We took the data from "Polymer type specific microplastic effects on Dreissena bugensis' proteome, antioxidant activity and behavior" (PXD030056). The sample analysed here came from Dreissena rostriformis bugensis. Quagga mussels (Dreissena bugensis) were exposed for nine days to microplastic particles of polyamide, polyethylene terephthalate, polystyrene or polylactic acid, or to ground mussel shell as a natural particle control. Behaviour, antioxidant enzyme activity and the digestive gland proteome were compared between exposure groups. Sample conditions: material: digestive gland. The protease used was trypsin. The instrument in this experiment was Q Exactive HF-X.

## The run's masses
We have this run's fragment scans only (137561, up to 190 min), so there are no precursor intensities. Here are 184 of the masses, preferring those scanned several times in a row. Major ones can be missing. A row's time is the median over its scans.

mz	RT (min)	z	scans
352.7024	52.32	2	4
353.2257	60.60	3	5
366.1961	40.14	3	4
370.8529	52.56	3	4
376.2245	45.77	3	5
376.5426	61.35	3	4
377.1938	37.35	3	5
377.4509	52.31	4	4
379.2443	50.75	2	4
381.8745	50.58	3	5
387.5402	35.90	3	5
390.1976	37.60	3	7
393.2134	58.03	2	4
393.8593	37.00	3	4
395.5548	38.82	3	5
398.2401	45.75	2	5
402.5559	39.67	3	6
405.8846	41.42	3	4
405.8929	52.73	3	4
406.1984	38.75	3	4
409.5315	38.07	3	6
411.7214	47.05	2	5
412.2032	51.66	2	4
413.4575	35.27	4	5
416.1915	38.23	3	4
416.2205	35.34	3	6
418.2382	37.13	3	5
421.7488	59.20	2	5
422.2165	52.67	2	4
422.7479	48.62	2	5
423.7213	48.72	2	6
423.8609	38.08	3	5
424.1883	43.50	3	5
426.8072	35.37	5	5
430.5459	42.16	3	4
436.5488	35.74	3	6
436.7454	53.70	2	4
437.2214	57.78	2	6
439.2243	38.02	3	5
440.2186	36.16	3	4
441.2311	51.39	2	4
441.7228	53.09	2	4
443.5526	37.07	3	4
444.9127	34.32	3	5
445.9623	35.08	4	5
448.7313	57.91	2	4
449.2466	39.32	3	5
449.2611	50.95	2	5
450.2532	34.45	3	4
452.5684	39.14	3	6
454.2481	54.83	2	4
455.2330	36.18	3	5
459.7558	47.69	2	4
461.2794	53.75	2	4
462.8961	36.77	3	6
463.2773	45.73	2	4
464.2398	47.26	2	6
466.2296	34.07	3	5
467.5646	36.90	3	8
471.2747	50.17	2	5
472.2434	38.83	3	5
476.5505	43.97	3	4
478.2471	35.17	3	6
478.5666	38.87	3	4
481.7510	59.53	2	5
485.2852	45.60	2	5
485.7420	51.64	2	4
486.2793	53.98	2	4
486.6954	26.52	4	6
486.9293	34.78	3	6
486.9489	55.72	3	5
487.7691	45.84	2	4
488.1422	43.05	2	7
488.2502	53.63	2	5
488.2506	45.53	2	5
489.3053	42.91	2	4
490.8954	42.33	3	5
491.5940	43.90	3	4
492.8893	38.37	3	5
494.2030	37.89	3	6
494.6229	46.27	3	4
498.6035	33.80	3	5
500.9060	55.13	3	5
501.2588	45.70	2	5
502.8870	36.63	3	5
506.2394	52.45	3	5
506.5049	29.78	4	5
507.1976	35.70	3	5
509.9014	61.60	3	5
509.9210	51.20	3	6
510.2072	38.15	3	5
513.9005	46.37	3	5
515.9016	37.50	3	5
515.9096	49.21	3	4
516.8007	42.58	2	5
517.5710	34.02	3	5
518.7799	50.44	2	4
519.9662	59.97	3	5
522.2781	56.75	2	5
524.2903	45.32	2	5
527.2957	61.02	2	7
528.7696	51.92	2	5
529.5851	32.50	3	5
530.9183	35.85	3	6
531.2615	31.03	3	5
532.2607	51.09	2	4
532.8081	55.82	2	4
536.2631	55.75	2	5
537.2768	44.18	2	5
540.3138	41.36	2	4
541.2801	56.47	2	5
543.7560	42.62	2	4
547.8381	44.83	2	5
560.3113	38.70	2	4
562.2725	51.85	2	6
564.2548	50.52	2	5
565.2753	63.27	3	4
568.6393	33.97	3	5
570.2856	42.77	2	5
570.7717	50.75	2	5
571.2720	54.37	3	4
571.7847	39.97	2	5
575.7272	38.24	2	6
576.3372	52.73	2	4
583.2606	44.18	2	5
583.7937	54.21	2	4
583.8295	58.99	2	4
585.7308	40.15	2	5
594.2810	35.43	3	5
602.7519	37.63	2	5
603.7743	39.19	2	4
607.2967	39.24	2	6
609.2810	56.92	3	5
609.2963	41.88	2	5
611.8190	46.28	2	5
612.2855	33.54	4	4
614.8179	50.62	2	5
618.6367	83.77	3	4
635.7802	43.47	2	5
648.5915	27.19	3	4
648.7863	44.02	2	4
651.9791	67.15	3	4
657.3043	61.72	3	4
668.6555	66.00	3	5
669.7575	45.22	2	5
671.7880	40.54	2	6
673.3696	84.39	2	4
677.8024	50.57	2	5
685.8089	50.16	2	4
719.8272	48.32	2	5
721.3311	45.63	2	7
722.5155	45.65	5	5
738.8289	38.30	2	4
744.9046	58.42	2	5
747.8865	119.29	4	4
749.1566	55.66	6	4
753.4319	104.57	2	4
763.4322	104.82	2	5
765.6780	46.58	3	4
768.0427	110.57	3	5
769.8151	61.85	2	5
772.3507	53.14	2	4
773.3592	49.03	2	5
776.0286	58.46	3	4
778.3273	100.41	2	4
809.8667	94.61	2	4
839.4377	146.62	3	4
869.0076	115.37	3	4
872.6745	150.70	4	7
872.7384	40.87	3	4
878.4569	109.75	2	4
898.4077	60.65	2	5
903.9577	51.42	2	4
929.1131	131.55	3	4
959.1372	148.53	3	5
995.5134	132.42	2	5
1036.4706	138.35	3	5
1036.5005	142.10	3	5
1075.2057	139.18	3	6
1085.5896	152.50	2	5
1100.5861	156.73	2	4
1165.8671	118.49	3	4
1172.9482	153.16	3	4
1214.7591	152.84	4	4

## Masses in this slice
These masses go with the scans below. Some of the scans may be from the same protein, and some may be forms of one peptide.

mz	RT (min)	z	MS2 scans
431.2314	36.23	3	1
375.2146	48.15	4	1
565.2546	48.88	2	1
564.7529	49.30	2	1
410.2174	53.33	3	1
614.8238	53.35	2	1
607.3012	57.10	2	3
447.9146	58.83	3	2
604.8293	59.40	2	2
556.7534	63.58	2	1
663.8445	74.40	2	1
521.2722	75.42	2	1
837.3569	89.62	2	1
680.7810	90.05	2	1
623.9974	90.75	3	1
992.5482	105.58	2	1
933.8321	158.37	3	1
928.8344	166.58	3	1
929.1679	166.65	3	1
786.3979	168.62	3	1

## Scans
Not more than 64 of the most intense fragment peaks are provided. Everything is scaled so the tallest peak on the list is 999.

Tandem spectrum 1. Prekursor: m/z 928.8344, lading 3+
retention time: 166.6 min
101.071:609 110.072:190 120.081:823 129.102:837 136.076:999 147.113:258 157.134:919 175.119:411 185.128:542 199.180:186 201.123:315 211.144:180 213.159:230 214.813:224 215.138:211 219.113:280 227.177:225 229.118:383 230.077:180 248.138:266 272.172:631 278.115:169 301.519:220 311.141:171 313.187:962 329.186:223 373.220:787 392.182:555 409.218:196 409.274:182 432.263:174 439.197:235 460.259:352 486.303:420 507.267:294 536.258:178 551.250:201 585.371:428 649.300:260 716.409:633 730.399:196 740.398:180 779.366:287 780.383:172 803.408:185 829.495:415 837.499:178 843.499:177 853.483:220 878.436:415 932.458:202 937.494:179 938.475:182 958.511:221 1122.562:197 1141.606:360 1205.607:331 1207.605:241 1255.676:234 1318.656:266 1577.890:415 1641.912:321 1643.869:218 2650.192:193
Ranking:
1) AIQFYLDYKPLLLNDM[+15.9949]LMVLTPR at M+1 (confidence 99%)
Assignments: 101.071 -> immonium Q, 120.081 -> immonium F, 136.076 -> immonium Y, 157.134 -> a2, 175.119 -> y1, 185.128 -> b2, 199.180 -> int. LL-CO, 201.123 -> int. LD-CO, 211.144 -> int. PL, 213.159 -> int. VL, 215.138 -> int. LT, 227.177 -> int. LL, 229.118 -> int. LD, 230.077 -> int. ND, 272.172 -> y2, 311.141 -> int. FY, 313.187 -> b3, 373.220 -> y3, 392.182 -> int. YLD, 432.263 -> a4, 439.197 -> int. QFY, 460.259 -> b4, 486.303 -> y4, 585.371 -> y5, 716.409 -> y6, 829.495 -> y7, 958.511 -> y8-H2O, 1141.606 -> y10-CH4SO, 1205.607 -> y10, 1641.912 -> y14

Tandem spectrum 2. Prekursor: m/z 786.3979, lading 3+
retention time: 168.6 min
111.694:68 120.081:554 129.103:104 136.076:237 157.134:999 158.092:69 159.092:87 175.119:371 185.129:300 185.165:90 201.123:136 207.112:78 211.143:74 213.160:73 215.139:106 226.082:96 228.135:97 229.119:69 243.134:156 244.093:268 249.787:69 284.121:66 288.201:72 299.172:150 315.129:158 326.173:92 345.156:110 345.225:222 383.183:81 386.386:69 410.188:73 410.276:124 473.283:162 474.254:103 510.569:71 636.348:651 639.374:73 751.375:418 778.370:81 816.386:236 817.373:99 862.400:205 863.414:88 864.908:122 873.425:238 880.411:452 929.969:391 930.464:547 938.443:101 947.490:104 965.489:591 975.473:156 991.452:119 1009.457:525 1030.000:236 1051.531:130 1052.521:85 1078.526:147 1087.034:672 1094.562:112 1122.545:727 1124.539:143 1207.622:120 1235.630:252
Ranking: not identified

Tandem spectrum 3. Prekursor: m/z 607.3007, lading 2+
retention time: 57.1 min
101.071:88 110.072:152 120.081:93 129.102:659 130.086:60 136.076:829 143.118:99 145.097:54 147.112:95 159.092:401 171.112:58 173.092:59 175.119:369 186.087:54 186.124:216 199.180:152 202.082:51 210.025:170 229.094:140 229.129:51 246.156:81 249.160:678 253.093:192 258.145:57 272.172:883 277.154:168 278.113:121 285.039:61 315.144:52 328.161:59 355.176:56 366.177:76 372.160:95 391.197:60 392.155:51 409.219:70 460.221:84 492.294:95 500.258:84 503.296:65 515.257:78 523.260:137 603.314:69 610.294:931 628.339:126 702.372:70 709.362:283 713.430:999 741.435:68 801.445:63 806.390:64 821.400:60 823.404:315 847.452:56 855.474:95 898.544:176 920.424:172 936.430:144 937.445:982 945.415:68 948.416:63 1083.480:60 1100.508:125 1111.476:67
Ranking:
1) LYNNVSNYAR (confidence 99%)
Assignments: 136.076 -> immonium Y, 175.119 -> y1, 202.082 -> int. SN, 229.094 -> int. NN, 229.129 -> y2-NH3, 246.156 -> y2, 249.160 -> a2, 277.154 -> b2, 278.113 -> int. YN, 328.161 -> int. NNV, 391.197 -> b3, 392.155 -> int. YNN, 409.219 -> y3, 460.221 -> y8-H2O++, 523.260 -> y4, 610.294 -> y5, 709.362 -> y6, 806.390 -> y7-NH3, 823.404 -> y7, 920.424 -> y8-NH3, 937.445 -> y8, 1083.480 -> y9-NH3, 1100.508 -> y9

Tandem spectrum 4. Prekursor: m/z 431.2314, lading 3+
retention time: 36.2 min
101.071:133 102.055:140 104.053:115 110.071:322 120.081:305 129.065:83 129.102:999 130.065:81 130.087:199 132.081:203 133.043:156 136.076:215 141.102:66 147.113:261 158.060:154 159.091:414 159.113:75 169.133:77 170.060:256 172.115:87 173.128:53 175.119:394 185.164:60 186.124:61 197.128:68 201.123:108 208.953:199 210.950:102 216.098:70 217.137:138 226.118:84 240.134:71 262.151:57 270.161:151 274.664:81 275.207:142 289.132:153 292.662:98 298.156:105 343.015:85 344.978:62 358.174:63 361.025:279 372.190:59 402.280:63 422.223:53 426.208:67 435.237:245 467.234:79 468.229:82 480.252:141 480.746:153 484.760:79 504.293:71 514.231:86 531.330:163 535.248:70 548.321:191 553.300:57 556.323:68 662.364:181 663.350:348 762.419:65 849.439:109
Ranking:
1) WKQSVDLC[+57.0215]KK (confidence 99%)
Assignments: 101.071 -> immonium Q, 129.102 -> y1-H2O, 130.087 -> y1-NH3, 133.043 -> immonium C(cam), 147.113 -> y1, 159.091 -> immonium W, 274.664 -> y4++, 275.207 -> y2, 298.156 -> b2-NH3, 435.237 -> y3, 480.252 -> y8-H2O++, 480.746 -> y8-NH3++, 548.321 -> y4, 553.300 -> y9++, 663.350 -> y5, 762.419 -> y6

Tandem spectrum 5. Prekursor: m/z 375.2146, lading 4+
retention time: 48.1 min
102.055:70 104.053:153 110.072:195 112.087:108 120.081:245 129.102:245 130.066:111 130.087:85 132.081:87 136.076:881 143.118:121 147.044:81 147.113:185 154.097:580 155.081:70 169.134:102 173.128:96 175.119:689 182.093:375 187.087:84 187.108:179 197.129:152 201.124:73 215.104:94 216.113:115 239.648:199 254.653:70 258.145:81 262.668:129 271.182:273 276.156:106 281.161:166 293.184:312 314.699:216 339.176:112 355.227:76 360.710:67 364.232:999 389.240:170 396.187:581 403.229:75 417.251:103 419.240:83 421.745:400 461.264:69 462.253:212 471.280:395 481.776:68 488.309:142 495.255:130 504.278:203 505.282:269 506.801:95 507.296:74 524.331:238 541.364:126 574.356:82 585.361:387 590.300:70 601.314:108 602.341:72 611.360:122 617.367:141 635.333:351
Ranking:
1) LERHELIEFRR (confidence 90%)
2) VFKDLFYPVIEK (confidence 5%)
Assignments for the leading candidate: 102.055 -> immonium E, 110.072 -> immonium H, 112.087 -> immonium R-NH3, 120.081 -> immonium F, 175.119 -> y1, 239.648 -> y3++, 360.710 -> y5++, 417.251 -> y6++, 419.240 -> y9+++, 461.264 -> y3-NH3, 462.253 -> y10+++, 481.776 -> y7++, 590.300 -> y4-NH3

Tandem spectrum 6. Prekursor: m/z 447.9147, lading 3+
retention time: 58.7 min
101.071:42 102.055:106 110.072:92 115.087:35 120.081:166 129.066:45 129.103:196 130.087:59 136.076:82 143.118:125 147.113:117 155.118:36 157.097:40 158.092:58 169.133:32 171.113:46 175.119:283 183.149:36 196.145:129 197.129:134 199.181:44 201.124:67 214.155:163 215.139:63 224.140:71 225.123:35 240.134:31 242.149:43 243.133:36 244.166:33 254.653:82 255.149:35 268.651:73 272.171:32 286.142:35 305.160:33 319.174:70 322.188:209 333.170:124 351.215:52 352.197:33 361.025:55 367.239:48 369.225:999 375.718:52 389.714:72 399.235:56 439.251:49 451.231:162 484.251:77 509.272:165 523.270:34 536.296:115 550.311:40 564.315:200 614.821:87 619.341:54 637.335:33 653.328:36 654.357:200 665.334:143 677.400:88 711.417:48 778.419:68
Ranking:
1) LERHELIEFR (confidence 99%)
Assignments: 102.055 -> immonium E, 110.072 -> immonium H, 120.081 -> immonium F, 158.092 -> y1-NH3, 175.119 -> y1, 215.139 -> a2, 225.123 -> b2-H2O, 243.133 -> b2, 268.651 -> b4++, 305.160 -> y2-NH3, 322.188 -> y2, 333.170 -> b5++, 389.714 -> b6++, 399.235 -> b3, 451.231 -> y3, 536.296 -> b4, 550.311 -> y8++, 564.315 -> y4, 614.821 -> y9++, 665.334 -> b5, 677.400 -> y5, 778.419 -> b6

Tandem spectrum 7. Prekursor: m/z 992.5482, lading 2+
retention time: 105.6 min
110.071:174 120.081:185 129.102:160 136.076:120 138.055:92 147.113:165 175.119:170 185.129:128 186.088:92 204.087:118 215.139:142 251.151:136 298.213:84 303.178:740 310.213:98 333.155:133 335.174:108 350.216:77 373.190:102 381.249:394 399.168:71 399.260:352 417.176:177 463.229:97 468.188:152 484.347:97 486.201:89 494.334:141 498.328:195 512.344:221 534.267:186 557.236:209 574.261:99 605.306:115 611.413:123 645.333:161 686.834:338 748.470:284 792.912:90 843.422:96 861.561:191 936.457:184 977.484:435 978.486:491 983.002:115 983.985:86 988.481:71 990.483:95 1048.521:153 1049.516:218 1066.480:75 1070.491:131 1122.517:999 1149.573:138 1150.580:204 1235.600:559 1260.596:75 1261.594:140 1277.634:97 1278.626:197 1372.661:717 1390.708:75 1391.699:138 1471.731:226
Ranking:
1) LAITLVHLGEYQGAVDGAR at M+1 (confidence 90%)
Assignments: 110.071 -> immonium H, 136.076 -> immonium Y, 175.119 -> y1, 185.129 -> b2, 186.088 -> int. QG, 215.139 -> int. IT, 251.151 -> int. HL, 298.213 -> b3, 303.178 -> y3, 350.216 -> int. LVH, 381.249 -> b4-H2O, 399.260 -> b4, 484.347 -> a5, 494.334 -> b5-H2O, 512.344 -> b5, 611.413 -> b6, 645.333 -> y7, 686.834 -> y13++, 748.470 -> b7, 792.912 -> y15++, 861.561 -> b8, 936.457 -> y9, 1122.517 -> y11, 1235.600 -> y12, 1372.661 -> y13, 1471.731 -> y14

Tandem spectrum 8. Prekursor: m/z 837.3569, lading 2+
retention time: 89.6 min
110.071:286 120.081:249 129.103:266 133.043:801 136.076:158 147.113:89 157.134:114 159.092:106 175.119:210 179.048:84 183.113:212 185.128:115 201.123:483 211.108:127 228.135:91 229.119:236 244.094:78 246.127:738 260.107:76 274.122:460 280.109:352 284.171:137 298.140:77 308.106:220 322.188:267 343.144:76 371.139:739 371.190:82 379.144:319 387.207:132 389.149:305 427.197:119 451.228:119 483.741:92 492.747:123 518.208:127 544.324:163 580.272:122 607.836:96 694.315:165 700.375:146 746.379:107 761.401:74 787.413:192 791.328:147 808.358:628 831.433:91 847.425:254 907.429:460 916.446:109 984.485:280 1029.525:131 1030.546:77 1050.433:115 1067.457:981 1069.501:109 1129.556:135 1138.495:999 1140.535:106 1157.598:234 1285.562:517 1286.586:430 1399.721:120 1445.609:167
Ranking:
1) EVC[+57.0215]FAC[+57.0215]VNNEEFR (confidence 99%)
Assignments: 120.081 -> immonium F, 133.043 -> immonium C(cam), 175.119 -> y1, 201.123 -> a2, 211.108 -> b2-H2O, 229.119 -> b2, 244.094 -> int. NE, 260.107 -> int. VC[+57.0215], 280.109 -> int. C[+57.0215]F-CO, 308.106 -> int. C[+57.0215]F, 322.188 -> y2, 371.139 -> b3-H2O, 379.144 -> int. C[+57.0215]FA, 389.149 -> b3, 451.228 -> y3, 518.208 -> b4-H2O, 580.272 -> y4, 694.315 -> y5, 791.328 -> y6-NH3, 808.358 -> y6, 907.429 -> y7, 1050.433 -> y8-NH3, 1067.457 -> y8, 1138.495 -> y9, 1285.562 -> y10

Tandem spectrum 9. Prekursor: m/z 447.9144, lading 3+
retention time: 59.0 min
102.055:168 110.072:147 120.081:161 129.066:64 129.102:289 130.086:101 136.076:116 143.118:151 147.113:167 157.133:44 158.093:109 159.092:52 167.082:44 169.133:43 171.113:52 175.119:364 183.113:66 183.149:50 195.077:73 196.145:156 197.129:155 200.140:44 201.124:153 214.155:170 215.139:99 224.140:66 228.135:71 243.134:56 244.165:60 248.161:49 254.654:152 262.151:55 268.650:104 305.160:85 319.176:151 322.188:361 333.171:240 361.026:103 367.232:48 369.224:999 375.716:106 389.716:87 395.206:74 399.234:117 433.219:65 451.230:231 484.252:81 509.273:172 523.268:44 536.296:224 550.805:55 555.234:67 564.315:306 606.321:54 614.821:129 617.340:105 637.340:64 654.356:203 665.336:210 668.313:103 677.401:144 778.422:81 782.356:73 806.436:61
The same precursor as scan 6 and at about the same time. The peaks in common include that scan's b6, b6++, y1, y2, y3, y4, y5 and y9++.
Ranking:
1) LERHELIEFR (confidence 99%)
Assignments: 102.055 -> immonium E, 110.072 -> immonium H, 120.081 -> immonium F, 158.093 -> y1-NH3, 175.119 -> y1, 215.139 -> a2, 243.134 -> b2, 268.650 -> b4++, 305.160 -> y2-NH3, 322.188 -> y2, 333.171 -> b5++, 389.716 -> b6++, 395.206 -> y6-NH3++, 399.234 -> b3, 433.219 -> y3-H2O, 451.230 -> y3, 536.296 -> b4, 564.315 -> y4, 606.321 -> y9-NH3++, 614.821 -> y9++, 637.340 -> a5, 665.336 -> b5, 677.401 -> y5, 778.422 -> b6, 806.436 -> y6

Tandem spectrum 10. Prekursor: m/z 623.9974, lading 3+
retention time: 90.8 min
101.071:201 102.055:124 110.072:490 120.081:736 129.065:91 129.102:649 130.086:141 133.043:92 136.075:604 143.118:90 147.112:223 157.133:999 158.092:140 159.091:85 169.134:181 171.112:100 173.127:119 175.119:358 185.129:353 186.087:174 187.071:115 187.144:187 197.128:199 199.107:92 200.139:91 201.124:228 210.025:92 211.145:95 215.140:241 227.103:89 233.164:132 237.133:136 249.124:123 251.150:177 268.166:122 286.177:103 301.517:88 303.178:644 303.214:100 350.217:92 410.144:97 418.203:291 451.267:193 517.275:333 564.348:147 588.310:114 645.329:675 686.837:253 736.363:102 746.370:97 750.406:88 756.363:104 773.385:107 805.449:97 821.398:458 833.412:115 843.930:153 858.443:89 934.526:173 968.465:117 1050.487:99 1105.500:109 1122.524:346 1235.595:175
Ranking:
1) AITLVHLGEYQGAVDGAR (confidence 99%)
Assignments: 101.071 -> immonium Q, 102.055 -> immonium E, 110.072 -> immonium H, 129.065 -> int. GA, 136.075 -> immonium Y, 143.118 -> int. LG-CO, 157.133 -> a2, 158.092 -> y1-NH3, 171.112 -> int. LG, 175.119 -> y1, 185.129 -> b2, 186.087 -> int. QG, 187.071 -> int. GE, 187.144 -> int. IT-CO, 197.128 -> int. IT-H2O, 215.140 -> int. IT, 237.133 -> int. VH, 251.150 -> int. HL, 268.166 -> b3-H2O, 286.177 -> b3, 303.178 -> y3, 350.217 -> int. LVH, 418.203 -> y4, 451.267 -> int. TLVH, 517.275 -> y5, 588.310 -> y6, 645.329 -> y7, 686.837 -> y13++, 736.363 -> y14++, 756.363 -> y8-NH3, 773.385 -> y8, 934.526 -> b9, 1105.500 -> y11-NH3, 1122.524 -> y11, 1235.595 -> y12

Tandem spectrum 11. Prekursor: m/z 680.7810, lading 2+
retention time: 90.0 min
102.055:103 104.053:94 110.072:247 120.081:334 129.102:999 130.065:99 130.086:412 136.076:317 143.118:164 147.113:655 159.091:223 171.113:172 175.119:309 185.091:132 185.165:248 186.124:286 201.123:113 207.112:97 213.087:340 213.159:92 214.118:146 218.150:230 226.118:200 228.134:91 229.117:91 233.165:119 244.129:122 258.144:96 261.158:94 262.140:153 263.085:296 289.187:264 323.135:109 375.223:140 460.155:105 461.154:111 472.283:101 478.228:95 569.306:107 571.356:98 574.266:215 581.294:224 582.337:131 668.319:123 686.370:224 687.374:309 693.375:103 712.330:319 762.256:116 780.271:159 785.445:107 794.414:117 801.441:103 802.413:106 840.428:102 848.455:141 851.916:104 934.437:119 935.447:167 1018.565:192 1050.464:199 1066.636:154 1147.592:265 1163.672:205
Ranking:
1) C[+39.9949]FDDKMYEAAK (confidence 70%)
Assignments: 102.055 -> immonium E, 104.053 -> immonium M, 120.081 -> immonium F, 129.102 -> y1-H2O, 130.086 -> y1-NH3, 136.076 -> immonium Y, 147.113 -> y1, 201.123 -> y2-NH3, 218.150 -> y2, 263.085 -> a2, 289.187 -> y3, 478.228 -> y8++, 581.294 -> y5, 712.330 -> y6, 762.256 -> b6-H2O, 780.271 -> b6, 840.428 -> y7

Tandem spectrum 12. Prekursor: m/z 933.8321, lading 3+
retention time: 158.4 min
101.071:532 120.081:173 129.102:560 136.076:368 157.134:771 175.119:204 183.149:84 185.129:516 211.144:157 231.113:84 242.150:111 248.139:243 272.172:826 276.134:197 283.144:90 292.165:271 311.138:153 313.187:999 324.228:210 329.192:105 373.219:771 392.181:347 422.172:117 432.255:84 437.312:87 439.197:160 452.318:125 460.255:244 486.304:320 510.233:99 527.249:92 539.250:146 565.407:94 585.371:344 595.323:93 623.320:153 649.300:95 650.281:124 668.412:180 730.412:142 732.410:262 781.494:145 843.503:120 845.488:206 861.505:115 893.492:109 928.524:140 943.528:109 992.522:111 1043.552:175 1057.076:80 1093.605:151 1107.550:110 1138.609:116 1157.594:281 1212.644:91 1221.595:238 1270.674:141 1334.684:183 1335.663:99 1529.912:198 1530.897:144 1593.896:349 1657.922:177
Ranking:
1) AIQFYLDYKPLLLNDM[+15.9949]LM[+15.9949]VLTPR (confidence 99%)
Assignments: 101.071 -> immonium Q, 120.081 -> immonium F, 136.076 -> immonium Y, 157.134 -> a2, 175.119 -> y1, 183.149 -> int. PL-CO, 185.129 -> b2, 211.144 -> int. PL, 242.150 -> int. IQ, 248.139 -> int. QF-CO, 272.172 -> y2, 276.134 -> int. QF, 283.144 -> int. FY-CO, 292.165 -> int. YK, 311.138 -> int. FY, 313.187 -> b3, 324.228 -> int. PLL, 373.219 -> y3, 392.181 -> int. YLD, 437.312 -> int. PLLL, 439.197 -> int. QFY, 460.255 -> b4, 486.304 -> y4, 539.250 -> int. FYLD, 585.371 -> y5, 595.323 -> a5, 623.320 -> b5, 668.412 -> y6-CH4SO, 732.410 -> y6, 781.494 -> y7-CH4SO, 845.488 -> y7, 928.524 -> y8-CH4SO, 992.522 -> y8, 1043.552 -> y9-CH4SO, 1107.550 -> y9, 1157.594 -> b19++, 1221.595 -> y10, 1270.674 -> y11-CH4SO, 1334.684 -> y11, 1593.896 -> y14-CH4SO

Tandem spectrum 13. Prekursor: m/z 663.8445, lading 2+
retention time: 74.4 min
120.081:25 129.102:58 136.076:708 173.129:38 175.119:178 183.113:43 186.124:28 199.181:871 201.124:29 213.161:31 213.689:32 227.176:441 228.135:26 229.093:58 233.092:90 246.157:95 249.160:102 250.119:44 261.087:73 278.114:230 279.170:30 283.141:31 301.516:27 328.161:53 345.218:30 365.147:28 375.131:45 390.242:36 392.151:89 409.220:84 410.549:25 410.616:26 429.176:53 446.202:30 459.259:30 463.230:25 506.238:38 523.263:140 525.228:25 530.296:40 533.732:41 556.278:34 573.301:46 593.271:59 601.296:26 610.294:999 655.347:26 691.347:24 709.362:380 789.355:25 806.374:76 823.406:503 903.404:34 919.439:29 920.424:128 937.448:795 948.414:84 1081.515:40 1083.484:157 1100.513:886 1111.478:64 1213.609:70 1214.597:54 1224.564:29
Compared with scan 3, this peptide measures about 113.09 Da heavier. Shared peaks include scan 3's y2, y3, y4, y5, y6, y7, y8 and y9. Shifted by that mass: that scan's b2 to 390.242 (b3 here).
Ranking:
1) LLYNNVSNYAR (confidence 99%)
Assignments: 136.076 -> immonium Y, 175.119 -> y1, 199.181 -> a2, 227.176 -> b2, 229.093 -> int. NN, 246.157 -> y2, 250.119 -> int. YN-CO, 278.114 -> int. YN, 328.161 -> int. NNV, 365.147 -> int. SNY, 390.242 -> b3, 409.220 -> y3, 506.238 -> y4-NH3, 523.263 -> y4, 593.271 -> y5-NH3, 601.296 -> b5-NH3, 610.294 -> y5, 691.347 -> y6-H2O, 709.362 -> y6, 806.374 -> y7-NH3, 823.406 -> y7, 919.439 -> y8-H2O, 920.424 -> y8-NH3, 937.448 -> y8, 1083.484 -> y9-NH3, 1100.513 -> y9, 1213.609 -> y10

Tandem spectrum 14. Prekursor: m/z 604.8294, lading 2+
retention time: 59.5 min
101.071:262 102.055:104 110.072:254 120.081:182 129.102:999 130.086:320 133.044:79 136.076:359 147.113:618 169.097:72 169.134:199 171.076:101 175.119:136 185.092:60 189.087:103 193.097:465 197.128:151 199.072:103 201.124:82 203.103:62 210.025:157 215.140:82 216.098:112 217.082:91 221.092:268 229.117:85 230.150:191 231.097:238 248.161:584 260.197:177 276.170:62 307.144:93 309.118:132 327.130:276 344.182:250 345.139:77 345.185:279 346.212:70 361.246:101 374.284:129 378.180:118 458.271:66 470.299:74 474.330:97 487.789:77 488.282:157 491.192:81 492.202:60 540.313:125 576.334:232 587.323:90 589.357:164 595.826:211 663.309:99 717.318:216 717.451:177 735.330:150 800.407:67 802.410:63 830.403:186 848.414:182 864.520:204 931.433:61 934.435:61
Ranking:
1) ESQFKDIITK (confidence 99%)
Assignments: 101.071 -> immonium Q, 102.055 -> a1, 120.081 -> immonium F, 129.102 -> y1-H2O, 130.086 -> y1-NH3, 147.113 -> y1, 189.087 -> a2, 197.128 -> int. IT-H2O, 199.072 -> b2-H2O, 201.124 -> int. DI-CO, 215.140 -> int. IT, 216.098 -> int. SQ, 217.082 -> b2, 229.117 -> int. DI, 230.150 -> y2-H2O, 248.161 -> y2, 276.170 -> int. FK, 327.130 -> b3-H2O, 345.139 -> b3, 361.246 -> y3, 470.299 -> int. KDII, 474.330 -> y4, 487.789 -> y8-H2O++, 488.282 -> y8-NH3++, 540.313 -> y9++, 589.357 -> y5, 595.826 -> prec-H2O++, 717.318 -> b6-H2O, 717.451 -> y6, 735.330 -> b6, 830.403 -> b7-H2O, 848.414 -> b7, 864.520 -> y7

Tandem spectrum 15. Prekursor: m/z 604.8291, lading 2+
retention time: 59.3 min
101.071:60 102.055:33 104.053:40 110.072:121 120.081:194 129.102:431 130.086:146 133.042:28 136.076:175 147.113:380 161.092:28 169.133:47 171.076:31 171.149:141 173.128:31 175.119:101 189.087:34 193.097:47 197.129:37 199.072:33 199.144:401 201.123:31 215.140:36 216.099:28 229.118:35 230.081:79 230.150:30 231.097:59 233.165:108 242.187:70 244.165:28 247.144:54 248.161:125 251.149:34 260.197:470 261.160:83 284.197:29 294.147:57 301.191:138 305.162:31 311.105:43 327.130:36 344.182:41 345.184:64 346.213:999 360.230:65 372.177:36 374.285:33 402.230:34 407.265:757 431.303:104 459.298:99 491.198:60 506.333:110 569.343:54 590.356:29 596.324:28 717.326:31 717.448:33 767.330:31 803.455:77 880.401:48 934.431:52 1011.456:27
The same precursor as scan 14 and at about the same time. Recurring here: scan 14's y1, y2 and y6.
Ranking:
1) ESQFKDIITK (confidence 90%)
Assignments: 101.071 -> immonium Q, 102.055 -> a1, 120.081 -> immonium F, 129.102 -> y1-H2O, 130.086 -> y1-NH3, 147.113 -> y1, 189.087 -> a2, 199.072 -> b2-H2O, 230.150 -> y2-H2O, 248.161 -> y2, 327.130 -> b3-H2O, 596.324 -> prec-NH3++, 717.326 -> b6-H2O, 717.448 -> y6

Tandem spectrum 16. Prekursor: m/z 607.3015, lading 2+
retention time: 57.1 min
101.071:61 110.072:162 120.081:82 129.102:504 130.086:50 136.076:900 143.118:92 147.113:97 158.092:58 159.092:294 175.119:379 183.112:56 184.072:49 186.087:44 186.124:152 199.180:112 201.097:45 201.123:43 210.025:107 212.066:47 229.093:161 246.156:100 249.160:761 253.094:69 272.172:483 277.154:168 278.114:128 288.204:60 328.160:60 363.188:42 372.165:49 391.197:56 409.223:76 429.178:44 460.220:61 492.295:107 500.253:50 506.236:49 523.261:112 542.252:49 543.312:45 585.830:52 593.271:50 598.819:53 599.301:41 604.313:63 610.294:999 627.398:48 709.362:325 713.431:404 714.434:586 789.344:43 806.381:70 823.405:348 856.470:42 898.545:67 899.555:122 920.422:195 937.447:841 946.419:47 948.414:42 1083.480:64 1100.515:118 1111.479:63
The same precursor as scan 3 and at about the same time. Shared peaks include scan 3's y2, y3, y4, y5, y6, y7, y8 and y9.
Ranking:
1) LYNNVSNYAR (confidence 99%)
Assignments: 136.076 -> immonium Y, 158.092 -> y1-NH3, 175.119 -> y1, 201.097 -> int. NN-CO, 229.093 -> int. NN, 246.156 -> y2, 249.160 -> a2, 277.154 -> b2, 278.114 -> int. YN, 328.160 -> int. NNV, 391.197 -> b3, 409.223 -> y3, 460.220 -> y8-H2O++, 506.236 -> y4-NH3, 523.261 -> y4, 593.271 -> y5-NH3, 604.313 -> b5, 610.294 -> y5, 709.362 -> y6, 806.381 -> y7-NH3, 823.405 -> y7, 920.422 -> y8-NH3, 937.447 -> y8, 1083.480 -> y9-NH3, 1100.515 -> y9

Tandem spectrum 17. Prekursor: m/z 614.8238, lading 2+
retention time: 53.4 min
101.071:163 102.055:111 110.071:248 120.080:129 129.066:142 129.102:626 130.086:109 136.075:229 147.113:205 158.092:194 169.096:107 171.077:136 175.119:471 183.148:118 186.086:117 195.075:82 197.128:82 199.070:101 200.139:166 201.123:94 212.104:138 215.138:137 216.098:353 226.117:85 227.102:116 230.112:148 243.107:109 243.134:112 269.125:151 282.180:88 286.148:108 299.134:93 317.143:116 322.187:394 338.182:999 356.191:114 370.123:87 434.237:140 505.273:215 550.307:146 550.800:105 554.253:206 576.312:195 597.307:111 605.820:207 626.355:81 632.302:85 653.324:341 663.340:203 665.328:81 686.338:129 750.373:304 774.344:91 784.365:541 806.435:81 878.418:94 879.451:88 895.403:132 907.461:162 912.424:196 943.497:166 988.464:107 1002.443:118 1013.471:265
Against scan 9, this peptide measures about 113.09 Da lighter. The peaks in common include scan 9's y1, y2 and y6. Moved by the same mass: scan 9's b3 to 286.148 (b2 here), b6 to 665.328 (b5 here).
Ranking:
1) ERHELIEFR (confidence 99%)
Assignments: 102.055 -> a1, 110.071 -> immonium H, 120.080 -> immonium F, 158.092 -> y1-NH3, 175.119 -> y1, 269.125 -> b2-NH3, 286.148 -> b2, 322.187 -> y2, 550.307 -> y8++, 605.820 -> prec-H2O++, 665.328 -> b5, 806.435 -> y6, 907.461 -> b7, 943.497 -> y7

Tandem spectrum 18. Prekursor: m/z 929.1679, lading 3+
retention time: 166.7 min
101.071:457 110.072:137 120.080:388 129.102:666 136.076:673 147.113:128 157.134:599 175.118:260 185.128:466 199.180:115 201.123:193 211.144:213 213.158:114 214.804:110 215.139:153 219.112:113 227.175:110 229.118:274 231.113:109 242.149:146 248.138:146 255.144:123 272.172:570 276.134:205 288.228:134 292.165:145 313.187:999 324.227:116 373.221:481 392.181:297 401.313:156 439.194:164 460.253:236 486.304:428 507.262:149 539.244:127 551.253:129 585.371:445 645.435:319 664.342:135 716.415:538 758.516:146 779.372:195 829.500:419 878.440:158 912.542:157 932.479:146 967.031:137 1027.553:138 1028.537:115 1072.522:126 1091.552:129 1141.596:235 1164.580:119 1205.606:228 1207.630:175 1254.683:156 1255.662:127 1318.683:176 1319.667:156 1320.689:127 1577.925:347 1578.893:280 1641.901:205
Ranking:
1) AIQFYLDYKPLLLNDM[+15.9949]LMVLTPR at M+2 (confidence 99%)
Assignments: 101.071 -> immonium Q, 120.080 -> immonium F, 136.076 -> immonium Y, 157.134 -> a2, 175.118 -> y1, 185.128 -> b2, 199.180 -> int. LL-CO, 201.123 -> int. LD-CO, 211.144 -> int. PL, 213.158 -> int. VL, 215.139 -> int. LT, 227.175 -> int. LL, 229.118 -> int. LD, 242.149 -> int. IQ, 248.138 -> int. QF-CO, 255.144 -> y2-NH3, 272.172 -> y2, 276.134 -> int. QF, 292.165 -> int. YK, 313.187 -> b3, 324.227 -> int. PLL, 373.221 -> y3, 392.181 -> int. YLD, 460.253 -> b4, 486.304 -> y4, 585.371 -> y5, 716.415 -> y6, 829.500 -> y7, 967.031 -> y16++, 1091.552 -> y9, 1141.596 -> y10-CH4SO, 1205.606 -> y10, 1254.683 -> y11-CH4SO, 1318.683 -> y11, 1578.893 -> b13, 1641.901 -> y14

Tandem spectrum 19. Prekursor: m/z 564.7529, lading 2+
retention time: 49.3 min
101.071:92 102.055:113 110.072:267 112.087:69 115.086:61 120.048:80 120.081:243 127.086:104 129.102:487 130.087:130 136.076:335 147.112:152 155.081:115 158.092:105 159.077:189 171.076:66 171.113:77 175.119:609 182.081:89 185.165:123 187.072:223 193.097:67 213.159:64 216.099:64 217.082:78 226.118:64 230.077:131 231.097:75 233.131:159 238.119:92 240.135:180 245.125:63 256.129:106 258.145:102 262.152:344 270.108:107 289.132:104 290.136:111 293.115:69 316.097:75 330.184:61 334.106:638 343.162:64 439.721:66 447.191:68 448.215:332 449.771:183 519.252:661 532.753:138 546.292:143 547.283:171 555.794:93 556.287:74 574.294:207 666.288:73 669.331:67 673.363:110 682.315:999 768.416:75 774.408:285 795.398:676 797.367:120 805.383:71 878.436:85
Ranking:
1) DAM[+15.9949]LYAGESR (confidence 99%)
Assignments: 102.055 -> immonium E, 112.087 -> immonium R-NH3, 136.076 -> immonium Y, 158.092 -> y1-NH3, 159.077 -> a2, 175.119 -> y1, 187.072 -> b2, 217.082 -> int. ES, 245.125 -> y2-NH3, 262.152 -> y2, 270.108 -> b3-CH4SO, 316.097 -> b3-H2O, 334.106 -> b3, 447.191 -> b4, 448.215 -> y4, 519.252 -> y5, 532.753 -> prec-CH4SO++, 682.315 -> y6, 795.398 -> y7, 878.436 -> y8-CH4SO

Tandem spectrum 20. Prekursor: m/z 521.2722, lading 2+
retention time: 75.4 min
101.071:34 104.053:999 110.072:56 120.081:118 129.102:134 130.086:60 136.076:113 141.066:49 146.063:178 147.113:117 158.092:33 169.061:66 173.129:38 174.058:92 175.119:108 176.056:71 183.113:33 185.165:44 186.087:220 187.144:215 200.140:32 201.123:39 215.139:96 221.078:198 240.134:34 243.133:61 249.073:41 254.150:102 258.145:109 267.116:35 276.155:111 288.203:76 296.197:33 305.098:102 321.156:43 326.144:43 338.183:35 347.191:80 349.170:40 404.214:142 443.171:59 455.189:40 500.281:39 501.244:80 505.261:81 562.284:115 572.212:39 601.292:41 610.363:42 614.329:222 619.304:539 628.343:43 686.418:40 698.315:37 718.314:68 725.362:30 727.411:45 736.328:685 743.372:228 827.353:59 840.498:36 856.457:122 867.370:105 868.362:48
Ranking:
1) ANIELYYR (confidence 99%)
Assignments: 136.076 -> immonium Y, 158.092 -> a2, 169.061 -> b2-NH3, 175.119 -> y1, 186.087 -> b2, 321.156 -> y2-NH3, 338.183 -> y2, 501.244 -> y3, 614.329 -> y4, 725.362 -> y5-H2O, 743.372 -> y5, 856.457 -> y6

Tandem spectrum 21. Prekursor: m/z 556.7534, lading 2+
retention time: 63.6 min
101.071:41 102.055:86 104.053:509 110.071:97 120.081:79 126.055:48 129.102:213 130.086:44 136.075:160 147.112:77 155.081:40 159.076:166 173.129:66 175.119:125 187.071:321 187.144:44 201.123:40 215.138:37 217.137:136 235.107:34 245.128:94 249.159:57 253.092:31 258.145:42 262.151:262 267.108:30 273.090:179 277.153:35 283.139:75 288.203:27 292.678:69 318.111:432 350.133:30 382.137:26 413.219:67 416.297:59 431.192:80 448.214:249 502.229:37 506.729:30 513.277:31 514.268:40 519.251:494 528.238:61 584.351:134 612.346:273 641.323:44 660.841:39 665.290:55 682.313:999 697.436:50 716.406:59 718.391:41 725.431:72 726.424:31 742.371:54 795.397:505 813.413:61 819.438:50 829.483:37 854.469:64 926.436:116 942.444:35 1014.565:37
Against scan 19, the neutral mass is about 16.00 Da lighter. The peaks in common include scan 19's b2, y1, y2, y4, y5, y6 and y7. Moved by the same mass: that scan's b3 to 318.111, b4 to 431.192.
Ranking:
1) DAMLYAGESR (confidence 99%)
Assignments: 102.055 -> immonium E, 104.053 -> immonium M, 136.075 -> immonium Y, 159.076 -> a2, 175.119 -> y1, 187.071 -> b2, 235.107 -> int. YA, 249.159 -> int. LY-CO, 262.151 -> y2, 277.153 -> int. LY, 318.111 -> b3, 431.192 -> b4, 448.214 -> y4, 502.229 -> y5-NH3, 519.251 -> y5, 665.290 -> b6, 682.313 -> y6, 795.397 -> y7, 926.436 -> y8
Further peaks fit a co-eluting peptide: AIRDGVIEATIDHEK (3+), giving 147.112 -> y1, 513.277 -> b5, 528.238 -> y4, 612.346 -> b6, 641.323 -> y5, 725.431 -> b7, 742.371 -> y6, 813.413 -> y7, 854.469 -> b8, 942.444 -> y8

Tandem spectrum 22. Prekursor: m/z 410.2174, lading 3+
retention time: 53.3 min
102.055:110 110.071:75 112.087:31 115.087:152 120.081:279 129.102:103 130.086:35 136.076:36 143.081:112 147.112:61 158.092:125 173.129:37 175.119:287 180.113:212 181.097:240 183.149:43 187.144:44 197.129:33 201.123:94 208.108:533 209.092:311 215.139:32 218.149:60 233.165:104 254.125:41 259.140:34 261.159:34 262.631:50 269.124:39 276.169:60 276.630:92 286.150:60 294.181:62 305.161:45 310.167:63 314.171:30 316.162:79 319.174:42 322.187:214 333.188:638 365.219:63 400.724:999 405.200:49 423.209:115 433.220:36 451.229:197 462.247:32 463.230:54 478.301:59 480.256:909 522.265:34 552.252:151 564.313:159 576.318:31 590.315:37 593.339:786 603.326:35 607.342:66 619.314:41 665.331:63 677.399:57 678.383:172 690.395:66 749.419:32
Same neutral mass as scan 17, in a different charge state and at about the same time. The peaks in common include that scan's b2, b5, y1 and y2.
Ranking:
1) ERHELIEFR (confidence 99%)
Assignments: 102.055 -> a1, 110.071 -> immonium H, 112.087 -> immonium R-NH3, 120.081 -> immonium F, 158.092 -> y1-NH3, 175.119 -> y1, 269.124 -> b2-NH3, 276.630 -> b4++, 286.150 -> b2, 305.161 -> y2-NH3, 322.187 -> y2, 405.200 -> b3-H2O, 423.209 -> b3, 433.220 -> y3-H2O, 451.229 -> y3, 552.252 -> b4, 564.313 -> y4, 665.331 -> b5, 677.399 -> y5

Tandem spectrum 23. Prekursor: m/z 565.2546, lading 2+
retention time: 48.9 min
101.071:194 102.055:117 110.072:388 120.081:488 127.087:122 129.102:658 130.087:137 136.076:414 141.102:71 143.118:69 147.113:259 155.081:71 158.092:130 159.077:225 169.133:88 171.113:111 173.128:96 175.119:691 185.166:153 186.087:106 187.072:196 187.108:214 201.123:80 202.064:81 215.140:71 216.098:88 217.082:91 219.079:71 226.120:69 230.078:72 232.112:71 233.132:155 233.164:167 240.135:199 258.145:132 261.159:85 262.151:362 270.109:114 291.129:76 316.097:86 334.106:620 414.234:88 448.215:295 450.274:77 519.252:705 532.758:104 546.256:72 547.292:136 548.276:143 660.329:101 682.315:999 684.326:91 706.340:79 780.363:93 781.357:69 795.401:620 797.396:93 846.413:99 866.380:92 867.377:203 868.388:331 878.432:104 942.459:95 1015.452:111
Ranking:
1) DAM[+15.9949]LYAGESR at M+1 (confidence 99%)
Assignments: 102.055 -> immonium E, 136.076 -> immonium Y, 158.092 -> y1-NH3, 159.077 -> a2, 175.119 -> y1, 187.072 -> b2, 217.082 -> int. ES, 219.079 -> int. AM[+15.9949], 262.151 -> y2, 270.109 -> b3-CH4SO, 316.097 -> b3-H2O, 334.106 -> b3, 448.215 -> y4, 519.252 -> y5, 532.758 -> prec-CH4SO++, 546.256 -> b5-CH4SO, 682.315 -> y6, 795.401 -> y7, 878.432 -> y8-CH4SO

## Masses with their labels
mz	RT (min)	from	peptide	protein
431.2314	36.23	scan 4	WKQSVDLC[+57.0215]KK	Clathrin heavy chain (A0A9D4N2J7)
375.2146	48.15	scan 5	LERHELIEFRR	Clathrin heavy chain (A0A9D4N2J7)
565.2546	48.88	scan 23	DAM[+15.9949]LYAGESR at M+1	Clathrin heavy chain (A0A9D4N2J7)
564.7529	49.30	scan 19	DAM[+15.9949]LYAGESR	Clathrin heavy chain (A0A9D4N2J7)
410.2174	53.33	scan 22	ERHELIEFR	Clathrin heavy chain (A0A9D4N2J7)
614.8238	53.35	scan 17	ERHELIEFR	Clathrin heavy chain (A0A9D4N2J7)
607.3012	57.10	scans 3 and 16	LYNNVSNYAR	Clathrin heavy chain (A0A9D4N2J7)
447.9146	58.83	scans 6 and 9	LERHELIEFR	Clathrin heavy chain (A0A9D4N2J7)
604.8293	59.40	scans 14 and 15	ESQFKDIITK	Clathrin heavy chain (A0A9D4N2J7)
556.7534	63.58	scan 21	DAMLYAGESR	Clathrin heavy chain (A0A9D4N2J7)
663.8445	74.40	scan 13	LLYNNVSNYAR	Clathrin heavy chain (A0A9D4N2J7)
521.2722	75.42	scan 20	ANIELYYR	Clathrin heavy chain (A0A9D4N2J7)
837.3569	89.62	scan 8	EVC[+57.0215]FAC[+57.0215]VNNEEFR	Clathrin heavy chain (A0A9D4N2J7)
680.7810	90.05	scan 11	C[+39.9949]FDDKMYEAAK (uncertain)	Clathrin heavy chain (A0A9D4N2J7), if the peptide is right
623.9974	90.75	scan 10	AITLVHLGEYQGAVDGAR	Clathrin heavy chain (A0A9D4N2J7)
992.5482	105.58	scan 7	LAITLVHLGEYQGAVDGAR at M+1	Clathrin heavy chain (A0A9D4N2J7)
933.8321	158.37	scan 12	AIQFYLDYKPLLLNDM[+15.9949]LM[+15.9949]VLTPR	Clathrin heavy chain (A0A9D4N2J7)
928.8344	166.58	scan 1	AIQFYLDYKPLLLNDM[+15.9949]LMVLTPR at M+1	Clathrin heavy chain (A0A9D4N2J7)
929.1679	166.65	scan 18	AIQFYLDYKPLLLNDM[+15.9949]LMVLTPR at M+2	Clathrin heavy chain (A0A9D4N2J7)
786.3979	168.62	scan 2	not assigned	-

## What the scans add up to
- Scans 1, 3, 4, 5, 6, 7, 8, 9, 10, 12, 13, 14, 15, 16, 17, 18, 19, 20, 21, 22 and 23: 13 peptides of Clathrin heavy chain (DPMN_010657, A0A9D4N2J7, Dreissena polymorpha). These scans cover residues 518-547, 557-569, 690-699, 701-731, 801-811, 823-832 and 838-847 of its 974 residues. Scan 11 may belong here too.